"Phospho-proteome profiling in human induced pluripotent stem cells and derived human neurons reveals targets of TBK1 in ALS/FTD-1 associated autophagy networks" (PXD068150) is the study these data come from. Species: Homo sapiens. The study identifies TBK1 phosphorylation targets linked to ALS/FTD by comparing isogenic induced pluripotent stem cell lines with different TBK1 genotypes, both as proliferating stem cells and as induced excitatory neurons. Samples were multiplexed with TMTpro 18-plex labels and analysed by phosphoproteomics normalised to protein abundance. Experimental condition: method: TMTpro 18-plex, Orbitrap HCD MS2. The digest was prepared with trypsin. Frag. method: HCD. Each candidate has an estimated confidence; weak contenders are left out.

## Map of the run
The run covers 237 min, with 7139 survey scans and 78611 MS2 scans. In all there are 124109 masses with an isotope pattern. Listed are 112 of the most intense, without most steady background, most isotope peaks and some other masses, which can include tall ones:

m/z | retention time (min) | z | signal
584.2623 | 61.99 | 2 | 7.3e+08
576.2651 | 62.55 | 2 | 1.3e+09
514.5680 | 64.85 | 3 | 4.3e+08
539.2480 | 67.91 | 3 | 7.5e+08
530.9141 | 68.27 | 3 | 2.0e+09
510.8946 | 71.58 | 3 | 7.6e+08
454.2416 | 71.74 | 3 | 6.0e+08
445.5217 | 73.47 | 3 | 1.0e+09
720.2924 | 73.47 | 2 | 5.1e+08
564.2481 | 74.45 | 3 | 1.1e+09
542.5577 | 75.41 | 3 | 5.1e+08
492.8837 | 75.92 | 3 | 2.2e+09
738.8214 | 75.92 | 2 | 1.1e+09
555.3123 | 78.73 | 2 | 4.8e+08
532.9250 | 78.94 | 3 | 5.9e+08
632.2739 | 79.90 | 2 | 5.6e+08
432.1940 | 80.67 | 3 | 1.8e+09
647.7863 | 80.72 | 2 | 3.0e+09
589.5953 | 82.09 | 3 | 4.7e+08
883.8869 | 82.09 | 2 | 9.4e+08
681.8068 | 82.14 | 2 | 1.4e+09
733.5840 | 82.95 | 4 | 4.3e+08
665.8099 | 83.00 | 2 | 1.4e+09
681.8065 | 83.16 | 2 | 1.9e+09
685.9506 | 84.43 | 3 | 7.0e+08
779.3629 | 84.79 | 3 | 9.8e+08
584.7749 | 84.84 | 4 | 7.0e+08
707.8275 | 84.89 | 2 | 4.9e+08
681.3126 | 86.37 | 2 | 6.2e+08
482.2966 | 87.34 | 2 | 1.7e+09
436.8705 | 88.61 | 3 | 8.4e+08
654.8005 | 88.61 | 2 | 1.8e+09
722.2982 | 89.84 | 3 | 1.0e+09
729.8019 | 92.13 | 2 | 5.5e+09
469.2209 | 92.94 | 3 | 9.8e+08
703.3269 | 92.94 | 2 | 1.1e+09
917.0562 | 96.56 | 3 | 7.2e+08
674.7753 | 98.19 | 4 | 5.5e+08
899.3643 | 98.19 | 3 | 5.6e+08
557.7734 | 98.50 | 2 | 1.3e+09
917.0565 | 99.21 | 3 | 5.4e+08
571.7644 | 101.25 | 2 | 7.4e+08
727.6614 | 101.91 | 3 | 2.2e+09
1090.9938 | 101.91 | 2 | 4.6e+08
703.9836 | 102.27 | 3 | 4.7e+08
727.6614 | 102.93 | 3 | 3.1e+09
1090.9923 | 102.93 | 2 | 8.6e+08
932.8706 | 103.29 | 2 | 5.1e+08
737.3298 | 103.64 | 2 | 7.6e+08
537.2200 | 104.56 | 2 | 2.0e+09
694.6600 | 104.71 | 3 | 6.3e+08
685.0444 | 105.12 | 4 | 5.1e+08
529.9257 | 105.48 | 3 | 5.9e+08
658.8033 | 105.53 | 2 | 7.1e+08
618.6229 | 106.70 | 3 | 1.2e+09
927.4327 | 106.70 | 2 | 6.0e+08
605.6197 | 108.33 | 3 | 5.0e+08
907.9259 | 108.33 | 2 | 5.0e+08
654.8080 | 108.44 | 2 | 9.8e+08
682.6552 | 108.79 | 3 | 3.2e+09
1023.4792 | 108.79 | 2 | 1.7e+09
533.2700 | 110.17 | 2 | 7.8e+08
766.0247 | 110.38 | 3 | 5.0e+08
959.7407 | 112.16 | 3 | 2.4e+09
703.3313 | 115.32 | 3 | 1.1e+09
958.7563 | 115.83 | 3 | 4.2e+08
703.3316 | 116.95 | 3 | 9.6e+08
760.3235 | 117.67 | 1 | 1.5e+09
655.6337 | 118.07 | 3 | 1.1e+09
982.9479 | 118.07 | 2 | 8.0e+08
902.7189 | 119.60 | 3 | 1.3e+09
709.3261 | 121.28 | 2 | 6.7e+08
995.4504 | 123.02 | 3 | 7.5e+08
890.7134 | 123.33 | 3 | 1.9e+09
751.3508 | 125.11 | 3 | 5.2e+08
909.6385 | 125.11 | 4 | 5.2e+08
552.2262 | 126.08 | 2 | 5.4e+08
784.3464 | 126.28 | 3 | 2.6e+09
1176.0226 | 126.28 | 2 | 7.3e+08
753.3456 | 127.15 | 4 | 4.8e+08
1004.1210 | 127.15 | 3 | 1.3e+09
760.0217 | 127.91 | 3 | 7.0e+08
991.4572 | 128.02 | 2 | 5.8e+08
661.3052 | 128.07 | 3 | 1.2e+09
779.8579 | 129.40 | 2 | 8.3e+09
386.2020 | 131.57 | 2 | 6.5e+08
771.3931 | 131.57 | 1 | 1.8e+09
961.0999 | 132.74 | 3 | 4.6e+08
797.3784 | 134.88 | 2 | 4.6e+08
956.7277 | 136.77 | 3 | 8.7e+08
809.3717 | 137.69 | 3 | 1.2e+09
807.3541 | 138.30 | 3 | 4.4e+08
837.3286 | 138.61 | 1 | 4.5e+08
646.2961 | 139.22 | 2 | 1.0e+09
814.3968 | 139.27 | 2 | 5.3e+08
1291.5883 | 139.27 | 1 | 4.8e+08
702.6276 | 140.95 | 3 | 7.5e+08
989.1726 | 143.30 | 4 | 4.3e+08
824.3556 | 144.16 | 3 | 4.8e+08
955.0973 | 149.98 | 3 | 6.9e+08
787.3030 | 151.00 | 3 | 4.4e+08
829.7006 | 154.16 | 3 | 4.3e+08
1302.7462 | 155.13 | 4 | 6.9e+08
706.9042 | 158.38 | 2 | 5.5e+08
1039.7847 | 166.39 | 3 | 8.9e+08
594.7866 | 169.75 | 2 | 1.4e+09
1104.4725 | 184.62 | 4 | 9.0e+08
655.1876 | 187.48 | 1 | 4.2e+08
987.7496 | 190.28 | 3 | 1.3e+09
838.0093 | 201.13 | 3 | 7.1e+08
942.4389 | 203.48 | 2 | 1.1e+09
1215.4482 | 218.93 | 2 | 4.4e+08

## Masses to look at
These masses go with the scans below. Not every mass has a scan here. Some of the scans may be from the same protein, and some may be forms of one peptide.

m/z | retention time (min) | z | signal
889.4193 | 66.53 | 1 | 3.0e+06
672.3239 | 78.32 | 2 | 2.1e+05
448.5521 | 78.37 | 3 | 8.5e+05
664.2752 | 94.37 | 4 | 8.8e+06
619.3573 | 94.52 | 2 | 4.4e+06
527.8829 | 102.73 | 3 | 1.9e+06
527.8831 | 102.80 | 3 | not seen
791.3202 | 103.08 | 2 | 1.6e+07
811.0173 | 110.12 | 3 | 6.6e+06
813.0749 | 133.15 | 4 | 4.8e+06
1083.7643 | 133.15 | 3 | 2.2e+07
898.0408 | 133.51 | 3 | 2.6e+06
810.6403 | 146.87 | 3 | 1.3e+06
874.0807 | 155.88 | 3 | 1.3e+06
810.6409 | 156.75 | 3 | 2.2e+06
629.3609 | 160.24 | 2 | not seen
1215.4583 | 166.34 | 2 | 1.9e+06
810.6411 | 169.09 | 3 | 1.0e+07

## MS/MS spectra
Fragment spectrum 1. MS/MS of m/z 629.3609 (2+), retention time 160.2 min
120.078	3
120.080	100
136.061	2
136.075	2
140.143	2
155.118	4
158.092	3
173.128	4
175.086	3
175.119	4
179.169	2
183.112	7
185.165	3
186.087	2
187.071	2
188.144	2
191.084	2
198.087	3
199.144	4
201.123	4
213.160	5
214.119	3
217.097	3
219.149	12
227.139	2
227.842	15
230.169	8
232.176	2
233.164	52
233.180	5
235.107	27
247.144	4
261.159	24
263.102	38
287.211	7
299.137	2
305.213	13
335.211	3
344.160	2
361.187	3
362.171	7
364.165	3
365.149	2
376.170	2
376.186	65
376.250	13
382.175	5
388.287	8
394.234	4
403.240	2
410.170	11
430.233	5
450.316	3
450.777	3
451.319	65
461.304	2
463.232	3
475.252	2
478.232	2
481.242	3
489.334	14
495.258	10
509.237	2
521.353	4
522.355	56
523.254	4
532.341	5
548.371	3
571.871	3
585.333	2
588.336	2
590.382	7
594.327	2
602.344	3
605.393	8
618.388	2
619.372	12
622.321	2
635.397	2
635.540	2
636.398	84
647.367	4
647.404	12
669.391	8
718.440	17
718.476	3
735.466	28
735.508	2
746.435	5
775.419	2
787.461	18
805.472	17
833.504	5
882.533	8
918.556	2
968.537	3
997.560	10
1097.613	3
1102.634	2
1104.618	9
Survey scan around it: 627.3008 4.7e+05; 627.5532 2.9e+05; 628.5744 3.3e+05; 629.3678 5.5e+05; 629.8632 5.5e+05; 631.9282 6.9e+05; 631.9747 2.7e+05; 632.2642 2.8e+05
Fragment annotation: y1 451.32, y2 522.36, y3 636.40, y4 735.47, y5 882.53, y6 997.56, b2 261.16, b3 376.19, b4 523.25, b5 622.32, y3-H2O 618.39, y3-NH3 619.37, y4-NH3 718.44, a2 233.16, a4 495.26, a5 594.33, int NA-CO 158.09, int NA 186.09, int VN 214.12, int FV-CO 219.15, int FD-CO 235.11, int FV 247.14, int FD 263.10, int FVN 361.19, int DFV 362.17, int FDF 410.17, int FDFV 509.24, imm(F) 120.08, tag ion 305.21
Putative IDs:
1. LFDFVNAK[TMTpro], probability 0.99
Source protein: FACT complex subunit SSRP1 (SSRP1, Q08945)

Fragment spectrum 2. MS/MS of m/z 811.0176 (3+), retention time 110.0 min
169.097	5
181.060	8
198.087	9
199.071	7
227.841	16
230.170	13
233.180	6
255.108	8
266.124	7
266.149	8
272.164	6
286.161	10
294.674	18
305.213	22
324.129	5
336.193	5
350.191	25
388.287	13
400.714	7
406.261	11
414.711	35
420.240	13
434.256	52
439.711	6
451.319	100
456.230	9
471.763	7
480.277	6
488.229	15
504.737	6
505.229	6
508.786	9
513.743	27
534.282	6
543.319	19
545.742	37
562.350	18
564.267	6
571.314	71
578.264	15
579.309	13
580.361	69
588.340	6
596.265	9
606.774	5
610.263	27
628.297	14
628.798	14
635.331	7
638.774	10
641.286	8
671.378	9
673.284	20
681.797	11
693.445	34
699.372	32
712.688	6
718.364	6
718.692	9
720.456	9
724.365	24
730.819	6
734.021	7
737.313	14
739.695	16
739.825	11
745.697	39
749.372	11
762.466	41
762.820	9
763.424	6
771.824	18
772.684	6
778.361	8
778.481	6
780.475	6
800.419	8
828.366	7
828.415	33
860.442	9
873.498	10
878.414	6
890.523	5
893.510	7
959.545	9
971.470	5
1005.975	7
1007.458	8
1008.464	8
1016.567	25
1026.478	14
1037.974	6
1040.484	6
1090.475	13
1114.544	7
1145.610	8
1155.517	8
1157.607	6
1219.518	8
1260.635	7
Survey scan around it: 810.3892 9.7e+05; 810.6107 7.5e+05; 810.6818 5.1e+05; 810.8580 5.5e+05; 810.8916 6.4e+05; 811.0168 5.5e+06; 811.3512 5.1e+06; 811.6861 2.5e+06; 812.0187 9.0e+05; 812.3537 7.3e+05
Fragment annotation: y1 451.32, y2 580.36, y3 693.45, y4 860.44, b1 434.26, b2 571.31, b2^2 286.16, b3 699.37, b3^2 350.19, b4 828.42, b4^2 414.71, b5^2 488.23, b6 1090.48, b6^2 545.74, b7 1219.52, b7^2 610.26, b8^2 638.77, y2-H2O 562.35, y4-H3PO4 762.47, y5-H3PO4 890.52, y5-NH3 971.47, y7-H3PO4 1114.54, b6-CH4SO 1026.48, b7-CH4SO 1155.52, b9-H3PO4^2 673.28, b10-H3PO4^2 737.31, a1 406.26, a2 543.32, a3 671.38, a4 800.42, parent-H3PO4^3 778.36, int HQ 266.12, tag ion 305.21
Putative IDs:
1. [TMTpro]-EHQEM[Oxidation]DEGS[Phospho]QS[Phospho]LEK[TMTpro], probability 0.99
Source protein: Protein ELYS (AHCTF1, Q8WYP5)

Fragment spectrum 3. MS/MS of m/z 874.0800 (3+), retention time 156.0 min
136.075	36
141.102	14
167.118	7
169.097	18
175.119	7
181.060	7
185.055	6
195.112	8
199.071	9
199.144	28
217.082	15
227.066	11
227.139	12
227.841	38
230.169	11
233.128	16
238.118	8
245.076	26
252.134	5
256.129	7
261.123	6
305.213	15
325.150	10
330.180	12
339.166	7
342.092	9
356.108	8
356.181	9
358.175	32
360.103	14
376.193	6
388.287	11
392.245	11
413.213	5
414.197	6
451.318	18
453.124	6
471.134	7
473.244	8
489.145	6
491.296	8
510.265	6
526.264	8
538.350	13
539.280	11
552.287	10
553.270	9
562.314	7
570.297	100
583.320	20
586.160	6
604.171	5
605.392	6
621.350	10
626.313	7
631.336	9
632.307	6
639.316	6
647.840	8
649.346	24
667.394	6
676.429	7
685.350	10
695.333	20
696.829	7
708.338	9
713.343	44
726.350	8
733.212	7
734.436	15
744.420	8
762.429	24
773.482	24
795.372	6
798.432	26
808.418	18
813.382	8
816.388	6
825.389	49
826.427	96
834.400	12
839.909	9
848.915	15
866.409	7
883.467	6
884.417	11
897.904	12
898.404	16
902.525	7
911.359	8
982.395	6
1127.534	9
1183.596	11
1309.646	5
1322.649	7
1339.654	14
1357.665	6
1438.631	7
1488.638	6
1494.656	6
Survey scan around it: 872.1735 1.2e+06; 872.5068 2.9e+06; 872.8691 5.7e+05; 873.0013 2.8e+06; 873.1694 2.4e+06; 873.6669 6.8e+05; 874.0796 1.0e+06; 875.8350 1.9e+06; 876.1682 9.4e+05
Fragment annotation: y1 175.12, y4 376.19, y5 473.24, y6 570.30, y9 911.36, y10 982.40, y18^2 897.90, b1 392.25, b2 539.28, b3 626.31, b4 713.34, b5 826.43, b8 1183.60, y6-H2O 552.29, y6-NH3 553.27, y7-H3PO4 639.32, y8-H3PO4 726.35, y9-H3PO4 813.38, y10-H3PO4 884.42, y15-H3PO4 1339.65, y18-H3PO4^2 848.92, b3-CH4SO 562.31, b4-CH4SO 649.35, b4-H2O 695.33, b5-CH4SO 762.43, b5-H2O 808.42, a4 685.35, a5 798.43, int PAS-H2O 238.12, int PPG 252.13, int PAS 256.13, int PPGS 339.17, int PPY 358.18, int PPYPA 526.26, imm(Y) 136.08, tag ion 305.21, y18^2 13C 898.40
Putative IDs:
1. [TMTpro]-SM[Oxidation]SSIPPYPASSLASSS[Phospho]PPGSGR, probability 0.90
2. [TMTpro]-SM[Oxidation]SSIPPYPASSLASS[Phospho]SPPGSGR, probability 0.05
Source protein: Liprin-alpha-1 (PPFIA1, Q13136)

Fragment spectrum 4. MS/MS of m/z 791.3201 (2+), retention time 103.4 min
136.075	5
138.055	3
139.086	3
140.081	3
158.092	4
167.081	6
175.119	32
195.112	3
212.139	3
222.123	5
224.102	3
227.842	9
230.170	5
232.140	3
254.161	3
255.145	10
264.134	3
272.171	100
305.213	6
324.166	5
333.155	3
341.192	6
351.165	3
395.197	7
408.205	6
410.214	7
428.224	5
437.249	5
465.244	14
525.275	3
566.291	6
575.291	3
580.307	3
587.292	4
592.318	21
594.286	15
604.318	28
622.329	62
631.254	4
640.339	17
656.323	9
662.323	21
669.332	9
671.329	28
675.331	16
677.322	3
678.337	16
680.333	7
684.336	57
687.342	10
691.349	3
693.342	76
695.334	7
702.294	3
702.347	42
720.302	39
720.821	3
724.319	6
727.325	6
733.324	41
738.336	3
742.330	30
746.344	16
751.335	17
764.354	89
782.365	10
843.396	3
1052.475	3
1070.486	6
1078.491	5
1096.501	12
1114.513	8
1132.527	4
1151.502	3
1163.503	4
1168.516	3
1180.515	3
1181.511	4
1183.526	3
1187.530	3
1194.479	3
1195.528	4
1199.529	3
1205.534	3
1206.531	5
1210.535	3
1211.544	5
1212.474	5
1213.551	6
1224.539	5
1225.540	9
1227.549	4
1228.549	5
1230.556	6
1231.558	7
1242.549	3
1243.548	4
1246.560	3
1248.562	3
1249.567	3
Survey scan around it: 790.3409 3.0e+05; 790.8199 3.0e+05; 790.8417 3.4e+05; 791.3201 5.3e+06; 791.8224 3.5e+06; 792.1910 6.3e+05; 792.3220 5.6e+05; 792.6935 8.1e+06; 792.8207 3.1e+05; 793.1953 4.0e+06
Fragment annotation: y1 175.12, y2 272.17, y6 720.30, b1 465.24, b2 594.29, b3 695.33, y1-NH3 158.09, y2-H2O 254.16, y2-NH3 255.15, y3-H3PO4 341.19, y4-H3PO4 428.22, y5-H3PO4 525.28, y6-H3PO4 622.33, y6-H2O 702.29, b3-H2O 677.32, b4-H3PO4 764.35, a1 437.25, a2 566.29, parent-H3PO4^2 742.33, tag ion 305.21
Putative IDs:
1. [TMTpro]-C[Carbamidomethyl]ETS[Phospho]PPSS[Phospho]PR, probability 0.98
Source protein: Liprin-alpha-1 (PPFIA1, Q13136) (or a close relative)

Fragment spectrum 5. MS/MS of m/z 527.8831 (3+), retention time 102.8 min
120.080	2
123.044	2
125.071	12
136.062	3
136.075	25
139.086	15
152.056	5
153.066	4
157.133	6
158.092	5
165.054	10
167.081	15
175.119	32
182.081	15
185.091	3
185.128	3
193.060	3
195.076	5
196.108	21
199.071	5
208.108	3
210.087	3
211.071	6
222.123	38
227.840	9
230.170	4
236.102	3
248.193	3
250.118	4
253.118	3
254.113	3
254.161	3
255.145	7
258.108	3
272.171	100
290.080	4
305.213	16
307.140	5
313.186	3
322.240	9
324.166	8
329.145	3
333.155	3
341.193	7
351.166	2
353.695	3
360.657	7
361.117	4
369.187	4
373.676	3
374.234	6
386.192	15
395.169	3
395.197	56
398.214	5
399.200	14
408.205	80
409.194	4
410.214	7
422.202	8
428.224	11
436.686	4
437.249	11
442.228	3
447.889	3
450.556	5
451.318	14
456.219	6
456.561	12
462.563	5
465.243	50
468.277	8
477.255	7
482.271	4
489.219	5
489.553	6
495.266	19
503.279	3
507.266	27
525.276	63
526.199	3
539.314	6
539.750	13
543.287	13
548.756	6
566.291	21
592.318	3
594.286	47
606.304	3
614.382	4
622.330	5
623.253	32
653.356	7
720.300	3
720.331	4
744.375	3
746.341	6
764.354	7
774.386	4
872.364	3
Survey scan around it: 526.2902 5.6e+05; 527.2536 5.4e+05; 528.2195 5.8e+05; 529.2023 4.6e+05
Same neutral mass as scan 4, in a different charge state. Recurring here: that scan's b1, b2, y1, y2 and y6.
Fragment annotation: y1 175.12, y2 272.17, y4 526.20, y5 623.25, y6 720.30, y6^2 360.66, b1 465.24, b2 594.29, y1-NH3 158.09, y2-H2O 254.16, y2-NH3 255.15, y3-H3PO4 341.19, y4-H3PO4 428.22, y5-H3PO4 525.28, y6-H3PO4 622.33, y7-H3PO4^2 395.17, b4-H3PO4 764.35, a1 437.25, a2 566.29, tag ion 305.21
Putative IDs:
1. [TMTpro]-C[Carbamidomethyl]ETS[Phospho]PPSS[Phospho]PR, probability 0.95
Source protein: Liprin-alpha-1 (PPFIA1, Q13136) (or a close relative)

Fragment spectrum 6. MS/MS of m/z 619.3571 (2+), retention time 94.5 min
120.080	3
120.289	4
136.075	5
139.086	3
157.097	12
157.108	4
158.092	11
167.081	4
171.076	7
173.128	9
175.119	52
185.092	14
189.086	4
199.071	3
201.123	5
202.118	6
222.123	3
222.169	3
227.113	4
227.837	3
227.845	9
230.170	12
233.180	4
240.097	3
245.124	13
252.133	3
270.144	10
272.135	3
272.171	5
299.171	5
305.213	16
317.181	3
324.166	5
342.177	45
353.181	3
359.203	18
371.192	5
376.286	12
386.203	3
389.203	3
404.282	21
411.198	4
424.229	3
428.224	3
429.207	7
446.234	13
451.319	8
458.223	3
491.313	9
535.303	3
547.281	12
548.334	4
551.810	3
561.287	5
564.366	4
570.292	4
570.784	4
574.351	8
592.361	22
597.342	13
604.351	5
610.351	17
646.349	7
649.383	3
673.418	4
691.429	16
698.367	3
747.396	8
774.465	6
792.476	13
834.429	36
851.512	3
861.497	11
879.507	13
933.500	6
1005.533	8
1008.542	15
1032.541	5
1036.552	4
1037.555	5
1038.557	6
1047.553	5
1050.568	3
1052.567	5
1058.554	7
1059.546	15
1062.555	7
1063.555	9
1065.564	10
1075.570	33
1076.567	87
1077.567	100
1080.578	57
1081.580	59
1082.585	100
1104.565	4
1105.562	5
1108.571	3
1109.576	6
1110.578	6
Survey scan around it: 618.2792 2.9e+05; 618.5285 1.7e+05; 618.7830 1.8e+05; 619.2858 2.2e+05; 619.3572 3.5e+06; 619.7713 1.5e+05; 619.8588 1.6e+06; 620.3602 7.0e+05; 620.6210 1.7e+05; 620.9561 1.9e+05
Fragment annotation: y1 175.12, y3 359.20, y4 446.23, y5 547.28, y6 646.35, y7 747.40, y8 834.43, b1 404.28, b2 491.31, b3 592.36, b4 691.43, b5 792.48, b6 879.51, y1-H2O 157.11, y1-NH3 158.09, y2-NH3 245.12, y3-NH3 342.18, y4-H2O 428.22, y4-NH3 429.21, b3-H2O 574.35, b4-H2O 673.42, b5-H2O 774.47, b6-H2O 861.50, a1 376.29, a3 564.37, a6 851.51, parent-H2O^2 610.35, int STVT 389.20, tag ion 305.21
Putative IDs:
1. [TMTpro]-VSTVTSPSR, probability 0.99
Source protein: Protein ELYS (AHCTF1, Q8WYP5)

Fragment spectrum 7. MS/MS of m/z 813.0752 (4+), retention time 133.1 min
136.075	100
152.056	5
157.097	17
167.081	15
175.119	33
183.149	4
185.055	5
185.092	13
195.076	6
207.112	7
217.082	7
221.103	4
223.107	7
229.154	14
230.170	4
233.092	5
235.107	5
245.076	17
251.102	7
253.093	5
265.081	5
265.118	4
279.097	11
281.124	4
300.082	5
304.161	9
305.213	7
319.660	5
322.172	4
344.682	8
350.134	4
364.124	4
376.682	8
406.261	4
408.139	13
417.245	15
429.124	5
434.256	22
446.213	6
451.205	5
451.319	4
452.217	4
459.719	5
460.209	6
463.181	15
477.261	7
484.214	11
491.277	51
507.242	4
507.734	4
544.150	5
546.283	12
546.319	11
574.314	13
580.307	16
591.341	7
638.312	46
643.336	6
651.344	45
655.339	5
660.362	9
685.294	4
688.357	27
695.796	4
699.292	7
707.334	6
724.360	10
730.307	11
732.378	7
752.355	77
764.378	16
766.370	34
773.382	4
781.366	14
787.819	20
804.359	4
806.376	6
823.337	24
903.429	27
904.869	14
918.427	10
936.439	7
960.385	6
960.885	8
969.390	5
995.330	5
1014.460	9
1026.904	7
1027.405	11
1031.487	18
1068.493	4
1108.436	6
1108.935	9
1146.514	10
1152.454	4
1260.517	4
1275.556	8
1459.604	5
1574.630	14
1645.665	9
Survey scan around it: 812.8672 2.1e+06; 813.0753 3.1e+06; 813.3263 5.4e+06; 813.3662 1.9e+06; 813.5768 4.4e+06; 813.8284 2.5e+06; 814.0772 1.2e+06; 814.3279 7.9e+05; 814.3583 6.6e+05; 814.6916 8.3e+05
Fragment annotation: y1 175.12, y2 304.16, y3 417.25, y4 580.31, y5 651.34, y6 766.37, y7 903.43, y7^2 452.22, y8 1031.49, y9 1146.51, y10 1275.56, y11^2 695.80, b1 434.26, b2 491.28, b3 638.31, b4 752.36, b6 936.44, y8-NH3 1014.46, y8-H2O^2 507.24, y8-NH3^2 507.73, y12-H3PO4 1459.60, y12-H3PO4^2 730.31, y13-H3PO4 1574.63, y13-H3PO4^2 787.82, y14-H3PO4 1645.67, y14-H3PO4^2 823.34, y15-H3PO4^2 904.87, y16-H3PO4^2 969.39, y17-H3PO4^2 1026.90, y18-H3PO4^2 1108.44, b3-CH4SO 574.31, b4-CH4SO 688.36, b6-H2O 918.43, a1 406.26, a4 724.36, int PS-CO 157.10, int PS-H2O 167.08, int PS 185.09, int YA-CO 207.11, int DE-CO 217.08, int SY-CO 223.11, int SY-H2O 233.09, int YA 235.11, int DE 245.08, int SY 251.10, int HD 253.09, int YD 279.10, int YAD 350.13, int YDE 408.14, int PSYD 463.18, imm(Y) 136.08, tag ion 305.21, y17-H3PO4^2 13C 1027.41, y18-H3PO4^2 13C 1108.94
Putative IDs:
1. [TMTpro]-EGM[Oxidation]NPSYDEYADS[Phospho]DEDQHDAYLER, probability 0.99
Source protein: FACT complex subunit SSRP1 (SSRP1, Q08945)

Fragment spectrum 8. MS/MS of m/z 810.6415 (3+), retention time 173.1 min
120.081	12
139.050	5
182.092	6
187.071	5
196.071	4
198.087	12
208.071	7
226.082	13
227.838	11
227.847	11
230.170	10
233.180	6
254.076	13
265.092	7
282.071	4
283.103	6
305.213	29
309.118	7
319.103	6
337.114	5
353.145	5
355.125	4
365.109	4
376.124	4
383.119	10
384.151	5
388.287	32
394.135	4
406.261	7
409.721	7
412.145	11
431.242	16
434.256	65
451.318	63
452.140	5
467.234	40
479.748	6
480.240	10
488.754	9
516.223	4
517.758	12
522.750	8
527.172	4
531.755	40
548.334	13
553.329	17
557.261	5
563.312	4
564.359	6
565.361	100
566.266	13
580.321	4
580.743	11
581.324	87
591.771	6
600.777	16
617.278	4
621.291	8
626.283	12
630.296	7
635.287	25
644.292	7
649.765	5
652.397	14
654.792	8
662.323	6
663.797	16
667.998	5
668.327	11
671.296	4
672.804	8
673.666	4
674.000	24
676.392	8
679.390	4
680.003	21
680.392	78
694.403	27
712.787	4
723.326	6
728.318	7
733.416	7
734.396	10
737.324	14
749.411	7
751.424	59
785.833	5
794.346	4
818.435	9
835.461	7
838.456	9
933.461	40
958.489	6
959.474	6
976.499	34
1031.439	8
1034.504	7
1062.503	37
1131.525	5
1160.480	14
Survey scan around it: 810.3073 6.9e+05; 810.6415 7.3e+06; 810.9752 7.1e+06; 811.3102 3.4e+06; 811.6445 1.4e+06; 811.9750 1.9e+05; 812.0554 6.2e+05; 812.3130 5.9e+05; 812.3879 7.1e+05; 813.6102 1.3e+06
Fragment annotation: y1 451.32, y2 565.36, y3 694.40, y4 751.42, y5 838.46, b1 434.26, b2 581.32, b3 680.39, y2-NH3 548.33, y3-H2O 676.39, y4-H2O 733.42, y4-NH3 734.40, b2-H2O 563.31, b4-H3PO4 749.41, b6-H3PO4 1031.44, b7-H3PO4 1160.48, a1 406.26, a2 553.33, a3 652.40, int GE 187.07, imm(F) 120.08, tag ion 305.21
Putative IDs:
1. [TMTpro]-EFVS[Phospho]S[Phospho]DES[Phospho]S[Phospho]SGENK[TMTpro], probability 0.95
Source protein: FACT complex subunit SSRP1 (SSRP1, Q08945)

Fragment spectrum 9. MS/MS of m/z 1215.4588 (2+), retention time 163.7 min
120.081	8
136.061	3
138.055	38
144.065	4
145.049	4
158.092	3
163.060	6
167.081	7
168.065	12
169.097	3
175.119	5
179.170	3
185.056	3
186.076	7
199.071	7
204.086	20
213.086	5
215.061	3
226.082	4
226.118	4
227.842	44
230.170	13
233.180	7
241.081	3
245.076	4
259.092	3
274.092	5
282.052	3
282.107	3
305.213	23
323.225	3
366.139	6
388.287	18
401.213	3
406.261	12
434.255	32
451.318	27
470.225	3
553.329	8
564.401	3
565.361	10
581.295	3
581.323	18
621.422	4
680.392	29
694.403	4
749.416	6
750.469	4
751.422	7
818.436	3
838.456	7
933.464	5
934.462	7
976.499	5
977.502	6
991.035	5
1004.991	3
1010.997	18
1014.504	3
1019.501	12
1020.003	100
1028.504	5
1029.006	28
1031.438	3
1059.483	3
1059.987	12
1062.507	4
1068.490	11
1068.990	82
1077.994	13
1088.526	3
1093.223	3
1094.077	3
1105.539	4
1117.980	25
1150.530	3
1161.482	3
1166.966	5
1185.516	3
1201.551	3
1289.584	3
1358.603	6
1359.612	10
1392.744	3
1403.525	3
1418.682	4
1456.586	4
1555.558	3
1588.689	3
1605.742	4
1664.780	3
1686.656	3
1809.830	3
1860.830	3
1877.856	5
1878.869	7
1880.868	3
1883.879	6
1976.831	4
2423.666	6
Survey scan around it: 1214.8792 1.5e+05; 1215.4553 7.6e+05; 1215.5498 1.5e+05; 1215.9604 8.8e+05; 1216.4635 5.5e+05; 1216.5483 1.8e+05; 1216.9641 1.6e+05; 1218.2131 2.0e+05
The same neutral mass as scan 8, in a different charge state, but 9 min earlier. Recurring here: that scan's b1, b2, b3, y1, y2, y3, y4 and y5.
Fragment annotation: y1 451.32, y2 565.36, y3 694.40, y4 751.42, y5 838.46, b1 434.26, b2 581.32, b3 680.39, b4-H3PO4 749.42, b6-H3PO4 1031.44, a1 406.26, a2 553.33, imm(F) 120.08, tag ion 305.21
Putative IDs:
1. [TMTpro]-EFVS[Phospho]S[Phospho]DES[Phospho]S[Phospho]SGENK[TMTpro], probability 0.95
Source protein: FACT complex subunit SSRP1 (SSRP1, Q08945)

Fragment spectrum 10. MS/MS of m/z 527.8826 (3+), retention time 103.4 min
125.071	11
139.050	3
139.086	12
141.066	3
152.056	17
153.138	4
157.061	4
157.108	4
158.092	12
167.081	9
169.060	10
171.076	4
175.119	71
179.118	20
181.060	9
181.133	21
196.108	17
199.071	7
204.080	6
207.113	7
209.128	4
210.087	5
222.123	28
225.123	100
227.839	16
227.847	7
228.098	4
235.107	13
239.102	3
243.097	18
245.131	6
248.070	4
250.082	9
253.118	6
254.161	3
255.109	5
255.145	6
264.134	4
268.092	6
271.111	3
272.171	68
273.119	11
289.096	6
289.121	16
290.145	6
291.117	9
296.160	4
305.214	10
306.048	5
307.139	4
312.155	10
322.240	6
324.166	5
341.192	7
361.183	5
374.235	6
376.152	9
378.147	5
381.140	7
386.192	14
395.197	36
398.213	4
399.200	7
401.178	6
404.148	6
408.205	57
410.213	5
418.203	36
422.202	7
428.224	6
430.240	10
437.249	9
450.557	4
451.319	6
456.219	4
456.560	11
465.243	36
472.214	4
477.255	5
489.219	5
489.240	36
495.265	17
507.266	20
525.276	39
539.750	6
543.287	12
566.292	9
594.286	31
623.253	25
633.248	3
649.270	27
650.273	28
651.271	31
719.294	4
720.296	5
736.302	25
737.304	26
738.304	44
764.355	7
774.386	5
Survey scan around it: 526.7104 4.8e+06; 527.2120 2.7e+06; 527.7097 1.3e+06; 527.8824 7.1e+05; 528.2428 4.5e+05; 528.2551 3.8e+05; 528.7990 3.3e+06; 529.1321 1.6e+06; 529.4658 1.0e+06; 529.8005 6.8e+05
Same neutral mass as scan 4, in a different charge state and at about the same time. The peaks in common include scan 4's b1, b2, y1 and y2.
Fragment annotation: y1 175.12, y2 272.17, y5 623.25, b1 465.24, b2 594.29, y1-H2O 157.11, y1-NH3 158.09, y2-H2O 254.16, y2-NH3 255.15, y3-H3PO4 341.19, y4-H3PO4 428.22, y5-H3PO4 525.28, b4-H3PO4 764.36, a1 437.25, a2 566.29, tag ion 305.21
Putative IDs:
1. [TMTpro]-C[Carbamidomethyl]ETS[Phospho]PPSS[Phospho]PR, probability 0.80
2. [TMTpro]-C[Carbamidomethyl]ET[Phospho]SPPSS[Phospho]PR, probability 0.15
Source protein: Liprin-alpha-1 (PPFIA1, Q13136) (or a close relative)

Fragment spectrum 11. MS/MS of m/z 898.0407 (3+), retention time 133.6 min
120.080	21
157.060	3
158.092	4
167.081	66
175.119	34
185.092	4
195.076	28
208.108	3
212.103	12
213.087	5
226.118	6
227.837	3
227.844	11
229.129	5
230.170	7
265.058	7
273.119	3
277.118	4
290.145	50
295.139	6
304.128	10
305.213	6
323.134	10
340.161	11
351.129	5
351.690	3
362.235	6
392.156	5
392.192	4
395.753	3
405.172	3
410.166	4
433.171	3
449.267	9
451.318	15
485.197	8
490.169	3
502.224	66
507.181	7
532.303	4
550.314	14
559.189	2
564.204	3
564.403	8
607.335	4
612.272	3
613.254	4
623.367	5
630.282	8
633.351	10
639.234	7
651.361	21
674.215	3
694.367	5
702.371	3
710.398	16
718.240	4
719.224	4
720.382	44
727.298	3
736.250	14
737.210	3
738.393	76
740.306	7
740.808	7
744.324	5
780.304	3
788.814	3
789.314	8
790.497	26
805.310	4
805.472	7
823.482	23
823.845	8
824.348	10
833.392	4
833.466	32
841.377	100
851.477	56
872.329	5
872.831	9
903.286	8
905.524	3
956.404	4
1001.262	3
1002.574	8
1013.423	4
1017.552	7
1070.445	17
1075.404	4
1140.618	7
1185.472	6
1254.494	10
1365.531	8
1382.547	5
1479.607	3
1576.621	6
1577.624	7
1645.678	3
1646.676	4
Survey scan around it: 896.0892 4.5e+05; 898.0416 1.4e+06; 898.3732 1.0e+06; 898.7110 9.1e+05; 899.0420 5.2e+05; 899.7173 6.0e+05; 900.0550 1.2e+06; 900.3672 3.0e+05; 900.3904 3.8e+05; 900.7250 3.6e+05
Fragment annotation: y1 175.12, y2 290.15, y3 405.17, y4 502.22, y5 630.28, y6 744.32, y7 841.38, y8 956.40, y9 1013.42, y10 1070.45, y11 1185.47, b1 362.24, b2 449.27, b3 550.31, b4 651.36, b5 738.39, b6 851.48, y1-NH3 158.09, y2-NH3 273.12, y4-NH3 485.20, y5-H2O 612.27, y5-NH3 613.25, y6-NH3 727.30, y7-NH3 824.35, y12-H3PO4 1254.49, y13-H3PO4 1382.55, y14-H3PO4 1479.61, y14-H3PO4^2 740.31, y16-H3PO4^2 872.33, b3-H2O 532.30, b4-H2O 633.35, b5-H2O 720.38, b6-H2O 833.47, b8-H3PO4 1017.55, a4 623.37, a5 710.40, a6 823.48, int DP-CO 185.09, int PN 212.10, int DP 213.09, int PQ 226.12, int PS[Phospho] 265.06, int PNQ 340.16, int PS[Phospho]PQ 490.17, tag ion 305.21, y14-H3PO4^2 13C 740.81, y16-H3PO4^2 13C 872.83
Putative IDs:
1. [TMTpro]-GSTTSIPS[Phospho]PQS[Phospho]DGGDPNQPDDR, probability 0.99
Source protein: Nucleotidyltransferase MB21D2 (MB21D2, Q8IYB1)

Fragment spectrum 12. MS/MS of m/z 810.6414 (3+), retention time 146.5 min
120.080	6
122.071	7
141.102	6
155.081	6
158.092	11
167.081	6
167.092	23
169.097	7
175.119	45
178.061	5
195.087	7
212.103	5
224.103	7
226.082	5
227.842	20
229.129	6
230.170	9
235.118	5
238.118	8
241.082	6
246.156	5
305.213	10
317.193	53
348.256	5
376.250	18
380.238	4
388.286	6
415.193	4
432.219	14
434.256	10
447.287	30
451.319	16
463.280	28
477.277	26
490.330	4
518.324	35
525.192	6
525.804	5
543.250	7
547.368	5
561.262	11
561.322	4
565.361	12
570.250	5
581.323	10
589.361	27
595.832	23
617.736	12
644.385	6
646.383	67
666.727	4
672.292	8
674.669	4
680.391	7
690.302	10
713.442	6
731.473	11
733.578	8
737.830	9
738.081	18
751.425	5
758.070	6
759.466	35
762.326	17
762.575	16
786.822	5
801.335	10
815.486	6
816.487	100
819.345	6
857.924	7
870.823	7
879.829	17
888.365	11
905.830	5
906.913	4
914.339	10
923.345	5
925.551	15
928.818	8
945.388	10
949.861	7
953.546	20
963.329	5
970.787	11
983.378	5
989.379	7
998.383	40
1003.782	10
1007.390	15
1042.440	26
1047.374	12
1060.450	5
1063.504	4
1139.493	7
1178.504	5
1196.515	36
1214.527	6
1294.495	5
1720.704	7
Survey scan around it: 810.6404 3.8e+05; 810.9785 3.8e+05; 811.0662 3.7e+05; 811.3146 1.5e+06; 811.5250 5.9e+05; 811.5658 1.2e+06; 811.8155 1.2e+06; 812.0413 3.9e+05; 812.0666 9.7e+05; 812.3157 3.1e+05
Fragment annotation: y1 451.32, y2 565.36, y4 751.43, b1 434.26, b2 581.32, b3 680.39, imm(F) 120.08, tag ion 305.21
Putative IDs:
1. [TMTpro]-EFVS[Phospho]SDES[Phospho]S[Phospho]S[Phospho]GENK[TMTpro], probability 0.15
2. [TMTpro]-EFVS[Phospho]S[Phospho]DES[Phospho]S[Phospho]SGENK[TMTpro], probability 0.15
3. [TMTpro]-EFVS[Phospho]S[Phospho]DES[Phospho]SS[Phospho]GENK[TMTpro], probability 0.15
4. [TMTpro]-EFVS[Phospho]S[Phospho]DESS[Phospho]S[Phospho]GENK[TMTpro], probability 0.10
5. something unlisted, probability 0.45
Source protein: FACT complex subunit SSRP1 (SSRP1, Q08945), if the peptide is right

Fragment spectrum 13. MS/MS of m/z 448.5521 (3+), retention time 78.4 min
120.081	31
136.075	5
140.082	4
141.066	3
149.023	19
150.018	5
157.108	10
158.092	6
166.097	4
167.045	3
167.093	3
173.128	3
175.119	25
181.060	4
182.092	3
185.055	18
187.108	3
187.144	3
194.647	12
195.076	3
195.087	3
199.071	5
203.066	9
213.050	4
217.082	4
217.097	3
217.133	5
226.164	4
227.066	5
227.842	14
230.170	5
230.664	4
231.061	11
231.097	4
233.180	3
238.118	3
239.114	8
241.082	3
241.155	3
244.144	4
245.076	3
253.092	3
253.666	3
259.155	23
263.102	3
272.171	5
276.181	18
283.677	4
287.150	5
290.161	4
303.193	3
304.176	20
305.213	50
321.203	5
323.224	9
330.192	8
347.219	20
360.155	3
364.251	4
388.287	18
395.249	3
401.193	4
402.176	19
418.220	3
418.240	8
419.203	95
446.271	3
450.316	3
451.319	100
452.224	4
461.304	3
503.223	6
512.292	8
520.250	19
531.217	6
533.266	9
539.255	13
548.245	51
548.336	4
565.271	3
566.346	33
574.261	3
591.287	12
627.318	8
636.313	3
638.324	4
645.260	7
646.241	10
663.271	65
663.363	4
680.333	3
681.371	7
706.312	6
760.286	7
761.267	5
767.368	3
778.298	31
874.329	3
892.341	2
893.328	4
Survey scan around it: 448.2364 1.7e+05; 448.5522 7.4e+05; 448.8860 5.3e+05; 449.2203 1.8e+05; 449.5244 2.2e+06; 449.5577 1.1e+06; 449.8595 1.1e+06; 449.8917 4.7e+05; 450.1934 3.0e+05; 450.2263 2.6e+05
Fragment annotation: y1 451.32, y1^2 226.16, y2 566.35, y2^2 283.68, y3 681.37, b2 304.18, b3 419.20, b4 548.25, b5 663.27, b6 778.30, b7 893.33, y2-H2O 548.34, y3-H2O 663.36, b2-NH3 287.15, b3-H2O 401.19, b3-NH3 402.18, b4-NH3 531.22, b5-H2O 645.26, b5-NH3 646.24, b6-H2O 760.29, b6-NH3 761.27, a2 276.18, a4 520.25, int DD-CO 203.07, int DE-CO 217.08, int DE-H2O 227.07, int DD 231.06, int DE 245.08, int FD 263.10, imm(F) 120.08, tag ion 305.21
Putative IDs:
1. RFDEDDDK[TMTpro], probability 0.99
Source protein: Liprin-alpha-1 (PPFIA1, Q13136)

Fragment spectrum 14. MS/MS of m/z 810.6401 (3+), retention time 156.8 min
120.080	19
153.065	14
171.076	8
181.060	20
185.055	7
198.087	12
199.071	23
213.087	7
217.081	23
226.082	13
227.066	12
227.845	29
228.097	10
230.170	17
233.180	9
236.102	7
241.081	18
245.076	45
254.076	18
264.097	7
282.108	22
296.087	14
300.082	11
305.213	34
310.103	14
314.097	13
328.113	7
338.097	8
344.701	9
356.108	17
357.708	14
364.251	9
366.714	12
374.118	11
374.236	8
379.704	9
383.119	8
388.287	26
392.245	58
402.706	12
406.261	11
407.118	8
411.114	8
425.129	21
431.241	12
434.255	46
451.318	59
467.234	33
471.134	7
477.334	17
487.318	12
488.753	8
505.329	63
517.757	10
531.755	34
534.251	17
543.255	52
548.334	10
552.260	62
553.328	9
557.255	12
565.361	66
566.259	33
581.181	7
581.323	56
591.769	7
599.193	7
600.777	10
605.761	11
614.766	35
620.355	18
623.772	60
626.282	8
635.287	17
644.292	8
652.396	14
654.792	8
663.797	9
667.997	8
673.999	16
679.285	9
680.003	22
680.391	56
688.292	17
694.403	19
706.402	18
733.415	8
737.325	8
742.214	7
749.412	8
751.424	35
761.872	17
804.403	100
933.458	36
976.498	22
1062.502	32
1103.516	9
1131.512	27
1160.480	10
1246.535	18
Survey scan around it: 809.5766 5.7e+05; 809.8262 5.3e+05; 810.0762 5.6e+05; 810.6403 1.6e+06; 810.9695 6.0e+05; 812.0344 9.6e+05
Fragment annotation: y1 451.32, y2 565.36, y3 694.40, y4 751.42, b1 434.26, b2 581.32, b3 680.39, y2-NH3 548.33, y4-H2O 733.42, b4-H3PO4 749.41, b7-H3PO4 1160.48, a1 406.26, a2 553.33, a3 652.40, imm(F) 120.08, tag ion 305.21
Putative IDs:
1. [TMTpro]-EFVS[Phospho]S[Phospho]DES[Phospho]S[Phospho]SGENK[TMTpro], probability 0.45
2. [TMTpro]-EFVS[Phospho]S[Phospho]DES[Phospho]SS[Phospho]GENK[TMTpro], probability 0.25
3. [TMTpro]-EFVS[Phospho]S[Phospho]DESS[Phospho]S[Phospho]GENK[TMTpro], probability 0.15
Source protein: FACT complex subunit SSRP1 (SSRP1, Q08945)

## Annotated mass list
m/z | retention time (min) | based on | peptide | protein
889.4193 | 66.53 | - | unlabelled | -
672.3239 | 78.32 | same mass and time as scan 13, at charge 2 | RFDEDDDK[TMTpro] | PPFIA1
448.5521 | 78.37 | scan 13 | RFDEDDDK[TMTpro] | PPFIA1
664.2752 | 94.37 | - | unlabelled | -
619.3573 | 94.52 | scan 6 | [TMTpro]-VSTVTSPSR | AHCTF1
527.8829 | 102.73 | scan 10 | [TMTpro]-C[Carbamidomethyl]ETS[Phospho]PPSS[Phospho]PR (site uncertain) | PPFIA1 (or a close relative)
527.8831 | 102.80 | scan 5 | [TMTpro]-C[Carbamidomethyl]ETS[Phospho]PPSS[Phospho]PR | PPFIA1 (or a close relative)
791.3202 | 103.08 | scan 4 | [TMTpro]-C[Carbamidomethyl]ETS[Phospho]PPSS[Phospho]PR | PPFIA1 (or a close relative)
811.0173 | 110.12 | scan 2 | [TMTpro]-EHQEM[Oxidation]DEGS[Phospho]QS[Phospho]LEK[TMTpro] | AHCTF1
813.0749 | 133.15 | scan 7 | [TMTpro]-EGM[Oxidation]NPSYDEYADS[Phospho]DEDQHDAYLER | SSRP1
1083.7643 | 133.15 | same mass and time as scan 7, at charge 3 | [TMTpro]-EGM[Oxidation]NPSYDEYADS[Phospho]DEDQHDAYLER | SSRP1
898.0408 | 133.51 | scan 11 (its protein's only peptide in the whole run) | [TMTpro]-GSTTSIPS[Phospho]PQS[Phospho]DGGDPNQPDDR | MB21D2 (rests on one peptide)
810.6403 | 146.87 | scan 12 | [TMTpro]-EFVS[Phospho]SDES[Phospho]S[Phospho]S[Phospho]GENK[TMTpro] (only a guess) | SSRP1, if the peptide is right
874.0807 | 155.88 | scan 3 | [TMTpro]-SM[Oxidation]SSIPPYPASSLASSS[Phospho]PPGSGR (site uncertain) | PPFIA1
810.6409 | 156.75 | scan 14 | [TMTpro]-EFVS[Phospho]S[Phospho]DES[Phospho]S[Phospho]SGENK[TMTpro] (site uncertain) | SSRP1
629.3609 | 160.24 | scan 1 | LFDFVNAK[TMTpro] | SSRP1
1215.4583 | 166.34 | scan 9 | [TMTpro]-EFVS[Phospho]S[Phospho]DES[Phospho]S[Phospho]SGENK[TMTpro] | SSRP1
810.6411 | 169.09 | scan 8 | [TMTpro]-EFVS[Phospho]S[Phospho]DES[Phospho]S[Phospho]SGENK[TMTpro] | SSRP1

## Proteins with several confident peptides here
- Scans 1, 7, 8, 9 and 14: 3 peptides of FACT complex subunit SSRP1 (SSRP1, Q08945). These scans cover residues 414-421, 432-455 and 664-677 of its 709 residues. Scan 12 may belong here too.
- Scans 2 and 6: 2 peptides of Protein ELYS (AHCTF1, Q8WYP5). These scans cover residues 1287-1300 and 1893-1901 of its 2266 residues.
- Scans 3, 4, 5, 10 and 13: 3 peptides of Liprin-alpha-1 (PPFIA1, Q13136). These scans cover residues 677-699, 738-747 and 1125-1132 of its 1202 residues. 1 of the peptides could also come from a close relative.